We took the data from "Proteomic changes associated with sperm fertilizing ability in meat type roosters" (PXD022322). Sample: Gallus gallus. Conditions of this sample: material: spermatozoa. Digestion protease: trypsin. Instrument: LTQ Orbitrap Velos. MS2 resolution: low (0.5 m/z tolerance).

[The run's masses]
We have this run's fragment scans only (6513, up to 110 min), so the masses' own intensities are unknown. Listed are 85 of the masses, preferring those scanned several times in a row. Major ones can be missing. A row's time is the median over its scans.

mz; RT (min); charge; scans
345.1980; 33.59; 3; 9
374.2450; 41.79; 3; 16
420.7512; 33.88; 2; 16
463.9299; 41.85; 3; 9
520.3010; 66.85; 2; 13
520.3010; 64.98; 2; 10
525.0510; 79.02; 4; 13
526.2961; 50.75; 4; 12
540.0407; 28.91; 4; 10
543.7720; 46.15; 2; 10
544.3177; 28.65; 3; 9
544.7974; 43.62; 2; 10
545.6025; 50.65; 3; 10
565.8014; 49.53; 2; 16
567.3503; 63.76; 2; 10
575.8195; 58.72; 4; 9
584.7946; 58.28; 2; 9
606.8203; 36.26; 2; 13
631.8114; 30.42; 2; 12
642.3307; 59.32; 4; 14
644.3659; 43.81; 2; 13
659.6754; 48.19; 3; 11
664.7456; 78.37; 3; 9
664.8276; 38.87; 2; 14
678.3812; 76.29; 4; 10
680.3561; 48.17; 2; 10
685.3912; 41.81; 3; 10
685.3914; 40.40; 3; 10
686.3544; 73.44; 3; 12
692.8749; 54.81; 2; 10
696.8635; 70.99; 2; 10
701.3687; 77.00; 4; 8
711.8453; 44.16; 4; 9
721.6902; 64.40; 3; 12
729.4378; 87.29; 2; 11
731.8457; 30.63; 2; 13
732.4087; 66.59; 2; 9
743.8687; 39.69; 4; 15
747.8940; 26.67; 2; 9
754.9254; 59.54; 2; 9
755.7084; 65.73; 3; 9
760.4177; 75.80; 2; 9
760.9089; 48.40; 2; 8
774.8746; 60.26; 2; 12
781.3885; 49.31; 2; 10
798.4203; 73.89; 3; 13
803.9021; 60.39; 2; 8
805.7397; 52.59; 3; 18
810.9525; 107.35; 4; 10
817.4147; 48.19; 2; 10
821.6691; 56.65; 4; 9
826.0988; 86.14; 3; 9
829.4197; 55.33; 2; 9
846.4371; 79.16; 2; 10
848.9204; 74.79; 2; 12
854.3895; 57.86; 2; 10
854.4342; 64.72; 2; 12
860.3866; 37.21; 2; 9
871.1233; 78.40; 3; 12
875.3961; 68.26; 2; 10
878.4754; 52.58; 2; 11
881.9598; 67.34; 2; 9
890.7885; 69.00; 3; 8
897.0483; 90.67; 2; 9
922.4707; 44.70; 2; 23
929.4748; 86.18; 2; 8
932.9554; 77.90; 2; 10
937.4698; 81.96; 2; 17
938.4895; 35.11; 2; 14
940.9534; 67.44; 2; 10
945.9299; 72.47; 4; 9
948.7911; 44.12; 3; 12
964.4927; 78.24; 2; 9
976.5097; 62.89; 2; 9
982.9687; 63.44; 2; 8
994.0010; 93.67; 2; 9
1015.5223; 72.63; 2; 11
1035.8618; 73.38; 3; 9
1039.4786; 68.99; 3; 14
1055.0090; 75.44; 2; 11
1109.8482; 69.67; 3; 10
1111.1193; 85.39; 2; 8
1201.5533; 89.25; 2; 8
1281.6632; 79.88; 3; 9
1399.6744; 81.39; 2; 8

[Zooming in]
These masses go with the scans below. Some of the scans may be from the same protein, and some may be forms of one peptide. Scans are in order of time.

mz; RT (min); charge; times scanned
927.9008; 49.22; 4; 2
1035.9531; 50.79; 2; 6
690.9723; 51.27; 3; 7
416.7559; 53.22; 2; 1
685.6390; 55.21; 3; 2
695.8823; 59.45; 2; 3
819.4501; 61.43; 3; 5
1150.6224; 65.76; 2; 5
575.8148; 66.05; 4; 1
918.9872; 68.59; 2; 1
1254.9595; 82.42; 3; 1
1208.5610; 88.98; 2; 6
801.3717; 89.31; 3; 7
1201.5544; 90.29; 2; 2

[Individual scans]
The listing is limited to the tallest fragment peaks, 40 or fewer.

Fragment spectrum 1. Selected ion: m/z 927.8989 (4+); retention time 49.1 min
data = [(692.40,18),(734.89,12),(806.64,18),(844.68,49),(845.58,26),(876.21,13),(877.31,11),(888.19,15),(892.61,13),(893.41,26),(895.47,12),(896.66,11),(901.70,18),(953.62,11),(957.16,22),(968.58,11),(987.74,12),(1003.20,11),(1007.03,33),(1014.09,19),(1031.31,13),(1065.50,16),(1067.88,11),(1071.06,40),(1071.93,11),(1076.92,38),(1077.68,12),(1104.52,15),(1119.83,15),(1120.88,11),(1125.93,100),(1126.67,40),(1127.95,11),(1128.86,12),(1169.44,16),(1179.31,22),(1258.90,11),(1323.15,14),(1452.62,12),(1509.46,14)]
Proposed peptides:
1. WYAGAVHTHNVC[Carbamidomethyl]AGYPQGGIDTC[Carbamidomethyl]QGDSGGPLM[Oxidation]C[Carbamidomethyl]R, probability 90%
Protein: Acrosin (ACRL, A0A8V0Y0N1)
Assignments:
1125.93 → b32(3+)
844.68 → b15(2+)
1076.92 → b31(3+)
893.41 → y8
957.16 → b17(2+)
1014.09 → b19(2+)
692.40 → y5
806.64 → y7
1065.50 → y10
1509.46 → b29(2+)
987.74 → b28(3+)
1258.90 → b23(2+)
968.58 → b27(3+)
1127.95 → b21(2+)

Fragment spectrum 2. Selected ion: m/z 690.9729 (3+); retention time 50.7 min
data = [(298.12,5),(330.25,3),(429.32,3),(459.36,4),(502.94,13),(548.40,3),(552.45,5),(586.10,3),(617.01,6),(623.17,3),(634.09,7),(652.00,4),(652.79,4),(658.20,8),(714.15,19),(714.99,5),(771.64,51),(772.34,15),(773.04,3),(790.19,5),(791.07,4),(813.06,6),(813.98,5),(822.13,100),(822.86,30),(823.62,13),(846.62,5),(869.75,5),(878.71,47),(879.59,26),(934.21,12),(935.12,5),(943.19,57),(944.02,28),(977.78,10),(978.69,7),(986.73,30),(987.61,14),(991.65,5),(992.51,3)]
Proposed peptides:
1. VSELTDC[Carbamidomethyl]YVSGWGHTGM[Oxidation]R, probability 98%
Protein: Acrosin (ACRL, A0A8V0Y0N1)
Assignments:
822.13 → y14(2+)
943.19 → y16(2+)
771.64 → y13(2+)
878.71 → y15(2+)
986.73 → y17(2+)
714.15 → y12(2+)
502.94 → y9(2+)
934.21 → y16-H2O(2+) or y16-NH3(2+)
977.78 → y17-H2O(2+) or y17-NH3(2+)
658.20 → y17(3+)
634.09 → y11(2+)
552.45 → y10(2+)
298.12 → b3-H2O
459.36 → y8(2+)
429.32 → b4

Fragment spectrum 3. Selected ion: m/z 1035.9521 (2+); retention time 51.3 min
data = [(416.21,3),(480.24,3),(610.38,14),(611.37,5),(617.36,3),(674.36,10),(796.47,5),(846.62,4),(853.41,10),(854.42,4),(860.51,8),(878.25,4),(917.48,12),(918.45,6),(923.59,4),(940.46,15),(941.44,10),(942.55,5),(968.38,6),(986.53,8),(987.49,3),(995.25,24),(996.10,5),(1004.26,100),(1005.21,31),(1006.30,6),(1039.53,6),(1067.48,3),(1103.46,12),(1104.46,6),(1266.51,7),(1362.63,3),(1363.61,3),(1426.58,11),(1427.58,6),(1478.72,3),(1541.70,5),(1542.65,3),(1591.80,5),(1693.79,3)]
Proposed peptides:
1. VSELTDC[Carbamidomethyl]YVSGWGHTGM[Oxidation]R, probability 99%
Protein: Acrosin (ACRL, A0A8V0Y0N1)
Assignments:
1004.26 → y9
1005.21 → y9 13C
940.46 → a8
917.48 → y8
1103.46 → y10
1426.58 → y12
674.36 → y6
860.51 → y7
1266.51 → y11
918.45 → y8 13C
1104.46 → y10 13C
1039.53 → a9
1427.58 → y12 13C
968.38 → b8
1591.80 → b14
796.47 → b14(2+)
1541.70 → y13
1542.65 → y13 13C
1067.48 → b9
480.24 → y4

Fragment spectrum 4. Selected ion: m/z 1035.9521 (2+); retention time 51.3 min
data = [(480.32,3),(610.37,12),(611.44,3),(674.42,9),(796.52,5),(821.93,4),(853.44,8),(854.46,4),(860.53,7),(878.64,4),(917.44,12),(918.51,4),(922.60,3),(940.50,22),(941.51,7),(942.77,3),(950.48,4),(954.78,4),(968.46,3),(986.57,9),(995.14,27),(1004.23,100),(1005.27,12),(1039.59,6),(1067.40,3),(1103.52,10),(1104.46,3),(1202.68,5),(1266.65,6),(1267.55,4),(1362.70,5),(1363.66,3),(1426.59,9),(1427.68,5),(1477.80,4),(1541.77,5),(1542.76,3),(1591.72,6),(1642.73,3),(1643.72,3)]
Same precursor as scan 3 and at about the same time. Shared peaks include that scan's y6, y7, y8, y9, y10, y11, y12 and y13.
Proposed peptides:
1. VSELTDC[Carbamidomethyl]YVSGWGHTGM[Oxidation]R, probability 99%
Protein: Acrosin (ACRL, A0A8V0Y0N1)
Assignments:
1004.23 → y9
940.50 → a8
1005.27 → y9 13C
917.44 → y8
1103.52 → y10
1426.59 → y12
674.42 → y6
986.57 → y17(2+)
860.53 → y7
1266.65 → y11
1591.72 → b14
1039.59 → a9
1541.77 → y13
796.52 → b14(2+)
1427.68 → y12 13C
878.64 → y15(2+)
918.51 → y8 13C
950.48 → b8-H2O
821.93 → y14(2+)
1267.55 → y11 13C
1104.46 → y10 13C
1067.40 → b9
1542.76 → y13 13C
1642.73 → y14
480.32 → y4
968.46 → b8
1643.72 → y14 13C

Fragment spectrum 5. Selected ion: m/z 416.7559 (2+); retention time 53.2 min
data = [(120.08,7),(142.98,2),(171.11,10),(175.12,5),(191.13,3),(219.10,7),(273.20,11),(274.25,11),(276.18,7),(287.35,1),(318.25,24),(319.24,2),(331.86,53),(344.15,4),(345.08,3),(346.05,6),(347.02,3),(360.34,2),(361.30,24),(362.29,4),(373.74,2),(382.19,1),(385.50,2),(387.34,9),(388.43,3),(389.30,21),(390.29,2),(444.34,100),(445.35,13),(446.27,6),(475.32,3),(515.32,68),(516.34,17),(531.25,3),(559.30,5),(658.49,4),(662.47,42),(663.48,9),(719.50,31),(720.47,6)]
Proposed peptides:
1. LGFAGIVR, probability 99%
Protein: T-complex protein 1 subunit epsilon (CCT5, Q5F411)
Assignments:
444.34 → y4
515.32 → y5
331.86 → y6(2+)
662.47 → y6
719.50 → y7
361.30 → a4
318.25 → b3
389.30 → b4
516.34 → y5 13C
445.35 → y4 13C
274.25 → y2
171.11 → b2
663.48 → y6 13C
387.34 → y3
120.08 → immonium F
720.47 → y7 13C
446.27 → b5
559.30 → b6
175.12 → y1
658.49 → b7
388.43 → y3 13C
390.29 → b4 13C
360.34 → y7(2+)

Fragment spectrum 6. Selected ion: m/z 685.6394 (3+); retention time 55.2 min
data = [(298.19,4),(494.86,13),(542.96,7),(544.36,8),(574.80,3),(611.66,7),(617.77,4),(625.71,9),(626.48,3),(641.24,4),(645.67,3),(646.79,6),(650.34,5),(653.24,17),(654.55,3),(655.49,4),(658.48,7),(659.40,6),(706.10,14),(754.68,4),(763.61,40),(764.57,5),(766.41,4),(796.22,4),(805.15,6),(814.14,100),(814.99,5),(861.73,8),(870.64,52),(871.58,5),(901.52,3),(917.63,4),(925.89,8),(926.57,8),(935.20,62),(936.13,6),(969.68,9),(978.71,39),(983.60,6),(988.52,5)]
Compared with scan 3, the neutral mass is about 15.99 Da lighter. Moved by the same mass: that scan's y6 to 658.48, y8 to 901.52, y9 to 988.52.
Proposed peptides:
1. VSELTDC[Carbamidomethyl]YVSGWGHTGMR, probability 99%
Protein: Acrosin (ACRL, A0A8V0Y0N1)
Assignments:
814.14 → y14(2+)
935.20 → y16(2+)
870.64 → y15(2+)
763.61 → y13(2+)
978.71 → y17(2+)
706.10 → y12(2+)
494.86 → y9(2+)
625.71 → y11(2+)
969.68 → y17-H2O(2+)
861.73 → y15-H2O(2+) or y15-NH3(2+)
544.36 → y10(2+)
658.48 → y6
988.52 → y9
298.19 → b3-H2O
641.24 → y6-NH3
901.52 → y8

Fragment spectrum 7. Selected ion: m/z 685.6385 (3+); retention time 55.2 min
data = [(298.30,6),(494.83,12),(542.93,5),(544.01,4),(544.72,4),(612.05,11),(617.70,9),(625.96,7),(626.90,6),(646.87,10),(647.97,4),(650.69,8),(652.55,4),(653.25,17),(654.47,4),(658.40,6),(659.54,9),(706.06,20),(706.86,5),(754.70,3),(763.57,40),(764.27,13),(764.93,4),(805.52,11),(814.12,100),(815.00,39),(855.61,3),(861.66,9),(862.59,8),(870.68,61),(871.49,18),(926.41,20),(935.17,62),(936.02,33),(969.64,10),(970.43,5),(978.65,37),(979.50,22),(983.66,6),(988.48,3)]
The same precursor as scan 6 and at about the same time. Shared peaks include that scan's y9(2+), y11(2+), y12(2+), y13(2+), y14(2+), y15(2+), y16(2+) and y17(2+).
Proposed peptides:
1. VSELTDC[Carbamidomethyl]YVSGWGHTGMR, probability 99%
Protein: Acrosin (ACRL, A0A8V0Y0N1)
Assignments:
814.12 → y14(2+)
935.17 → y16(2+)
870.68 → y15(2+)
763.57 → y13(2+)
978.65 → y17(2+)
706.06 → y12(2+)
494.83 → y9(2+)
805.52 → b7 or y14-NH3(2+)
969.64 → y17-H2O(2+)
861.66 → y15-H2O(2+)
625.96 → y11(2+)
658.40 → y6
988.48 → y9

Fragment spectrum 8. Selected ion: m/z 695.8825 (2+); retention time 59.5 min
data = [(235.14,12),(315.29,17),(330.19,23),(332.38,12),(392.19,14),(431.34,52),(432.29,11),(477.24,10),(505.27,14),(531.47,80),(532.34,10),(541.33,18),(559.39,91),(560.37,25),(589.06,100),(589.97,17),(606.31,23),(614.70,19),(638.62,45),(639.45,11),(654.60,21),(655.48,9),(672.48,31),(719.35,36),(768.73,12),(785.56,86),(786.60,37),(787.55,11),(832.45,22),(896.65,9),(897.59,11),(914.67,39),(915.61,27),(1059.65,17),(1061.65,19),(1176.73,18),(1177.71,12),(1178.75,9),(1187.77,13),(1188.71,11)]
Proposed peptides:
1. DVDFELIKVQGK, probability 99%
Protein: T-complex protein 1 subunit epsilon (CCT5, Q5F411)
Assignments:
589.06 → y10(2+)
559.39 → y5
785.56 → y7
531.47 → y9(2+)
431.34 → y4
638.62 → y11(2+)
914.67 → y8
786.60 → y7 13C
719.35 → b6
672.48 → y6
915.61 → y8 13C
560.37 → y5 13C
606.31 → b5
330.19 → b3
832.45 → b7
1061.65 → y9
541.33 → y5-H2O
1176.73 → y10
1059.65 → b9
315.29 → y3-NH3
1187.77 → b10
1177.71 → y10 13C
332.38 → y3
432.29 → y4 13C
1188.71 → b10 13C
897.59 → y8-NH3
477.24 → b4
896.65 → y8-H2O

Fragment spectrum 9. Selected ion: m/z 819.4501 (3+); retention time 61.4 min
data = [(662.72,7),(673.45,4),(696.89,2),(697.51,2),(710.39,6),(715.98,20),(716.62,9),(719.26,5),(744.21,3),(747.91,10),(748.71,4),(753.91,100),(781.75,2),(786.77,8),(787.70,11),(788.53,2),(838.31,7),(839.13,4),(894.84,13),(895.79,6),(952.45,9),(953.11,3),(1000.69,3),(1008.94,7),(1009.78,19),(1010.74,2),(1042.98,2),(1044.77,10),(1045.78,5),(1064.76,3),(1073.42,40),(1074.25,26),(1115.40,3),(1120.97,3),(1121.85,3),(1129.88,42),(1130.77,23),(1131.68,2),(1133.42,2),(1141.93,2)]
Proposed peptides:
1. VVIGANDLTHLGQEVEVHTIRR, probability 99%
Protein: Acrosin (ACRL, A0A8V0Y0N1)
Assignments:
1129.88 → y20(2+)
1073.42 → y19(2+)
1009.78 → y8
894.84 → y15(2+)
787.70 → y13(2+)
1044.77 → y18(2+)
952.45 → y16(2+)
1010.74 → y8 13C

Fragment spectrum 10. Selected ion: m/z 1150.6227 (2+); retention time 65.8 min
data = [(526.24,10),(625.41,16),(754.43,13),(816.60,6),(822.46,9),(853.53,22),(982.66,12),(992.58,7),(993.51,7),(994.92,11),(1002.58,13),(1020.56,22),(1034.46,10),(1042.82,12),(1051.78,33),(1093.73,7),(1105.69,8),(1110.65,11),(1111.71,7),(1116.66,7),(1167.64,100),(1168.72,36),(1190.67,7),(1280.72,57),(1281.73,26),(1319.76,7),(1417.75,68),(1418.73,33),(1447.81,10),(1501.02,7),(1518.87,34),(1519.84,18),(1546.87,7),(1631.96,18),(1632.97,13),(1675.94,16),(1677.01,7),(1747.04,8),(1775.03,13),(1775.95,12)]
Against scan 9, this peptide measures about 156.10 Da lighter. Shifted by that mass, divided by the ion's charge: scan 9's y8 to 853.53 (y7 here), y15(2+) to 816.60 (y14(2+) here), y19(2+) to 994.92 (y18(2+) here), y20(2+) to 1051.78 (y19(2+) here).
Proposed peptides:
1. VVIGANDLTHLGQEVEVHTIR, probability 99%
Protein: Acrosin (ACRL, A0A8V0Y0N1)
Assignments:
1167.64 → y10
1417.75 → y12
1280.72 → y11
1168.72 → y10 13C
1518.87 → y13
1051.78 → y19(2+)
1418.73 → y12 13C
1281.73 → y11 13C
1020.56 → b10
853.53 → y7
1519.84 → y13 13C
1631.96 → y14
625.41 → y5
1675.94 → b16
1775.03 → b17
1002.58 → b10-H2O
754.43 → y6
1632.97 → y14 13C
982.66 → y8
1775.95 → b17 13C
1042.82 → y19-H2O(2+)
1110.65 → y9
994.92 → y18(2+)
526.24 → y4 or a6
1447.81 → b14
1747.04 → y15
1105.69 → a11
1111.71 → y9 13C
1116.66 → b11-NH3
1501.02 → y13-H2O
1546.87 → b15
1677.01 → b16 13C
1190.67 → b12
1093.73 → y9-NH3
992.58 → a10
816.60 → y14(2+)

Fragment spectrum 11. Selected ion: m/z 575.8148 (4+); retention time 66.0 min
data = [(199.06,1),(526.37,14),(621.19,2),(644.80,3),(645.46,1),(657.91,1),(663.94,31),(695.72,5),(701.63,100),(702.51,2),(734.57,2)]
Proposed peptides:
1. VVIGANDLTHLGQEVEVHTIR, probability 90%
Protein: Acrosin (ACRL, A0A8V0Y0N1)
Assignments:
701.63 → y19(3+)
663.94 → y18(3+)
526.37 → y4
644.80 → y17(3+)
199.06 → b2

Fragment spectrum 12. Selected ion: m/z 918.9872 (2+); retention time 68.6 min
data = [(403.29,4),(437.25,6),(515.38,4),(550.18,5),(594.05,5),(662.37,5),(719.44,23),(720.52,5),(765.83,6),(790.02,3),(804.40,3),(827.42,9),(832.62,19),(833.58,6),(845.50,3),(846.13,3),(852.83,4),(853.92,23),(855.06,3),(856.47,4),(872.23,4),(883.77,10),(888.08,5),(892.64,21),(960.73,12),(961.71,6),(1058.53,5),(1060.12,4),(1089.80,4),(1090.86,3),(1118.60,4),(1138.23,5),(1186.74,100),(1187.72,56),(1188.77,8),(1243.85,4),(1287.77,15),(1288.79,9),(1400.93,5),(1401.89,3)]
Against scan 5, this peptide measures about 1004.46 Da heavier. The peaks in common include scan 5's y5, y6 and y7.
Proposed peptides:
1. FC[Carbamidomethyl]ELTPEKLGFAGIVR, probability 99%
Protein: T-complex protein 1 subunit epsilon (CCT5, Q5F411)
Assignments:
1186.74 → y11
1187.72 → y11 13C
719.44 → y7
832.62 → y8
1287.77 → y12
960.73 → y9
1288.79 → y12 13C
961.71 → y9 13C
833.58 → y8 13C
437.25 → b3
594.05 → y11(2+)
662.37 → y6
1400.93 → y13
550.18 → b4
1089.80 → y10
515.38 → y5
1118.60 → b9
1090.86 → y10 13C
1401.89 → y13 13C
845.50 → y15(2+)

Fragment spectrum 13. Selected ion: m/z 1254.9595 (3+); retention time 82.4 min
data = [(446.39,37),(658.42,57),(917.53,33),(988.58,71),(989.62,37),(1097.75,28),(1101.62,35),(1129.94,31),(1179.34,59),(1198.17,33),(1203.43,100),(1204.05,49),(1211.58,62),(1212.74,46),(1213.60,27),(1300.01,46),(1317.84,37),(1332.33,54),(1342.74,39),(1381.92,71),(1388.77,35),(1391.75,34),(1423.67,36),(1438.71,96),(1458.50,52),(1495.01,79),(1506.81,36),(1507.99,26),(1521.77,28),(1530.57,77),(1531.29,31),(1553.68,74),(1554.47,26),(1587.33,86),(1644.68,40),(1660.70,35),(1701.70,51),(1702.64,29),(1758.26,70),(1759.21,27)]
Proposed peptides:
1. TM[Oxidation]INDIALLELDRPVHC[Carbamidomethyl]SYYIQLAC[Carbamidomethyl]VPDASLR, probability 90%
Protein: Acrosin (ACRL, A0A8V0Y0N1)
Assignments:
1203.43 → y20(2+)
1438.71 → y24(2+)
1495.01 → y25(2+)
1530.57 → y26(2+)
1553.68 → b26(2+)
1381.92 → y23(2+)
988.58 → y9
1758.26 → y30(2+)
658.42 → y6
1701.70 → y29(2+)
1644.68 → y28(2+)
1342.74 → y12
989.62 → y9 13C
446.39 → y4
1423.67 → b24(2+)
1101.62 → y10
917.53 → y8
1129.94 → b19(2+)

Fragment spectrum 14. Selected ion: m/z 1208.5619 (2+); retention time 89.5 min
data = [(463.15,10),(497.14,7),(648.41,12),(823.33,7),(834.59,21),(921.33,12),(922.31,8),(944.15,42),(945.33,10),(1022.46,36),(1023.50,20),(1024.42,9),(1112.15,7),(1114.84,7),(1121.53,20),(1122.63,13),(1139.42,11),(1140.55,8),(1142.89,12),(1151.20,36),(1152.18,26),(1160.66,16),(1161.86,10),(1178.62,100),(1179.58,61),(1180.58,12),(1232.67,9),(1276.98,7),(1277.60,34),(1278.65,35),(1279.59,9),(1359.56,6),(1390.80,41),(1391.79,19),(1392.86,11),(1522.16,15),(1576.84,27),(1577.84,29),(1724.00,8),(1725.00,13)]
Proposed peptides:
1. DNNADYFWLVGVTSWGKGC[Propionamide]GR, probability 70%
Protein: Acrosin (ACRL, A0A8V0Y0N1), if the peptide is right
Assignments:
1178.62 → y11
1179.58 → y11 13C
944.15 → y16(2+)
1390.80 → y13
1022.46 → y9
1151.20 → y20(2+)
1277.60 → y12
1577.84 → y14 13C
1576.84 → y14
834.59 → y7
1023.50 → y9 13C
1121.53 → y10 or b9-H2O
1391.79 → y13 13C
1160.66 → y11-H2O
921.33 → y8
648.41 → y6
1139.42 → b9
463.15 → y4
1140.55 → b9 13C
1724.00 → y15
922.31 → y8 13C
823.33 → b7-NH3

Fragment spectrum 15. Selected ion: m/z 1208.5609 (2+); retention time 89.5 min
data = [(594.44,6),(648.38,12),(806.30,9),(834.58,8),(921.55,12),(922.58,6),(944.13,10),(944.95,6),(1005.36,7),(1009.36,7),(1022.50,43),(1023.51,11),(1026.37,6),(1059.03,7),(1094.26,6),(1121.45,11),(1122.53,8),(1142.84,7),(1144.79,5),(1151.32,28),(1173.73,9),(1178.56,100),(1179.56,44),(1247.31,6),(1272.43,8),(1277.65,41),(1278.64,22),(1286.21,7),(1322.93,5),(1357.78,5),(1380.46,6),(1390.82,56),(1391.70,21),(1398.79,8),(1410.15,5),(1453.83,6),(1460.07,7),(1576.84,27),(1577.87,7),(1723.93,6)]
Proposed peptides:
1. DNNADYFWLVGVTSWGKGC[Propionamide]GR, probability 70%
Protein: Acrosin (ACRL, A0A8V0Y0N1), if the peptide is right
Assignments:
1178.56 → y11
1390.82 → y13
1179.56 → y11 13C
1022.50 → y9
1277.65 → y12
1151.32 → y20(2+)
1576.84 → y14
1278.64 → y12 13C
1391.70 → y13 13C
921.55 → y8
648.38 → y6
1023.51 → y9 13C
1121.45 → b9-H2O or y10
944.13 → y16(2+)
834.58 → y7
1577.87 → y14 13C
1009.36 → b8-NH3
1094.26 → y19(2+)
1723.93 → y15
1026.37 → b8
922.58 → y8 13C

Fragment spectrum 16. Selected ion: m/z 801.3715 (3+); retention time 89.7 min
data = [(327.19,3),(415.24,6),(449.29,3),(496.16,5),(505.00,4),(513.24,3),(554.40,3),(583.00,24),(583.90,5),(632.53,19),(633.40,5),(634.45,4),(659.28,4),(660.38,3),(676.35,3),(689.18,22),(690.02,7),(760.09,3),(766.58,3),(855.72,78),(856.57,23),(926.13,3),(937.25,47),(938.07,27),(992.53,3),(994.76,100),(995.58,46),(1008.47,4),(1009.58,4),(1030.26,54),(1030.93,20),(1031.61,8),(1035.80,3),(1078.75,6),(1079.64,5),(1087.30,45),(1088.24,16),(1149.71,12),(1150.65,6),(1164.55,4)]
Proposed peptides:
1. DNNADYFWLVGVTSWGKGC[Carbamidomethyl]GR, probability 99%
Protein: Acrosin (ACRL, A0A8V0Y0N1)
Assignments:
994.76 → y17(2+)
855.72 → y15(2+)
1030.26 → y18(2+)
937.25 → y16(2+)
1087.30 → y19(2+)
583.00 → y11(2+)
689.18 → y13(2+) or b12-H2O(2+)
632.53 → y12(2+)
415.24 → b4
1164.55 → y11
554.40 → y10(2+)
327.19 → b3-NH3
513.24 → b5-NH3
676.35 → b6-NH3
449.29 → y4

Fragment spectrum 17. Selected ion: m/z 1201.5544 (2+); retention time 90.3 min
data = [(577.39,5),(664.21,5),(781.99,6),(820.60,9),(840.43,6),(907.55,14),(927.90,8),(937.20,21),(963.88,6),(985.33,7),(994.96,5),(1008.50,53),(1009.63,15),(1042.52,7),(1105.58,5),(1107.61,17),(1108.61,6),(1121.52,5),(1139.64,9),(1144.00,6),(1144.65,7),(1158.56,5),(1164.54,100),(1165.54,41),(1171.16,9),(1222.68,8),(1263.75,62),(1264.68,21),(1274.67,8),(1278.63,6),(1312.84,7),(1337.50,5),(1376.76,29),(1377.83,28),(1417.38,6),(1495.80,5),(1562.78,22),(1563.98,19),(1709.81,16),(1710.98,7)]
Proposed peptides:
1. DNNADYFWLVGVTSWGKGC[Carbamidomethyl]GR, probability 99%
Protein: Acrosin (ACRL, A0A8V0Y0N1)
Assignments:
1164.54 → y11
1263.75 → y12
1008.50 → y9
1165.54 → y11 13C
1376.76 → y13
1377.83 → y13 13C
1562.78 → y14
937.20 → y16(2+)
1264.68 → y12 13C
1107.61 → y10
1709.81 → y15
1009.63 → y9 13C
907.55 → y8
820.60 → y7
1139.64 → b9
1710.98 → y15 13C
1144.00 → y20(2+)
840.43 → b7
781.99 → y14(2+)
1108.61 → y10 13C
1278.63 → b11-NH3
1495.80 → b13
577.39 → y5
1121.52 → b9-H2O

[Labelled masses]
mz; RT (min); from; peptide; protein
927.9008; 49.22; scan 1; WYAGAVHTHNVC[Carbamidomethyl]AGYPQGGIDTC[Carbamidomethyl]QGDSGGPLM[Oxidation]C[Carbamidomethyl]R; ACRL
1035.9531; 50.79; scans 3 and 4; VSELTDC[Carbamidomethyl]YVSGWGHTGM[Oxidation]R; ACRL
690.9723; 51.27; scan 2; VSELTDC[Carbamidomethyl]YVSGWGHTGM[Oxidation]R; ACRL
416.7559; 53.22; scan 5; LGFAGIVR; CCT5
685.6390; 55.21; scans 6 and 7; VSELTDC[Carbamidomethyl]YVSGWGHTGMR; ACRL
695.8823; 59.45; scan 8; DVDFELIKVQGK; CCT5
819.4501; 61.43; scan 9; VVIGANDLTHLGQEVEVHTIRR; ACRL
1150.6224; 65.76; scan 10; VVIGANDLTHLGQEVEVHTIR; ACRL
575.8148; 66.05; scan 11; VVIGANDLTHLGQEVEVHTIR; ACRL
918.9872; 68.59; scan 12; FC[Carbamidomethyl]ELTPEKLGFAGIVR; CCT5
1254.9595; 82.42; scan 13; TM[Oxidation]INDIALLELDRPVHC[Carbamidomethyl]SYYIQLAC[Carbamidomethyl]VPDASLR; ACRL
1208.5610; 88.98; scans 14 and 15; DNNADYFWLVGVTSWGKGC[Propionamide]GR (uncertain); ACRL, if the peptide is right
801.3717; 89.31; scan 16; DNNADYFWLVGVTSWGKGC[Carbamidomethyl]GR; ACRL
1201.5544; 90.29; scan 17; DNNADYFWLVGVTSWGKGC[Carbamidomethyl]GR; ACRL

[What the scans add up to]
- Scans 1, 2, 3, 4, 6, 7, 9, 10, 11, 13, 16 and 17: 6 peptides of Acrosin (ACRL, A0A8V0Y0N1). These scans cover residues 107-128, 139-188 and 217-271 of its 354 residues. Scans 14 and 15 may belong here too.
- Scans 5, 8 and 12: 3 peptides of T-complex protein 1 subunit epsilon (CCT5, Q5F411). These scans cover residues 203-214 and 345-360 of its 541 residues.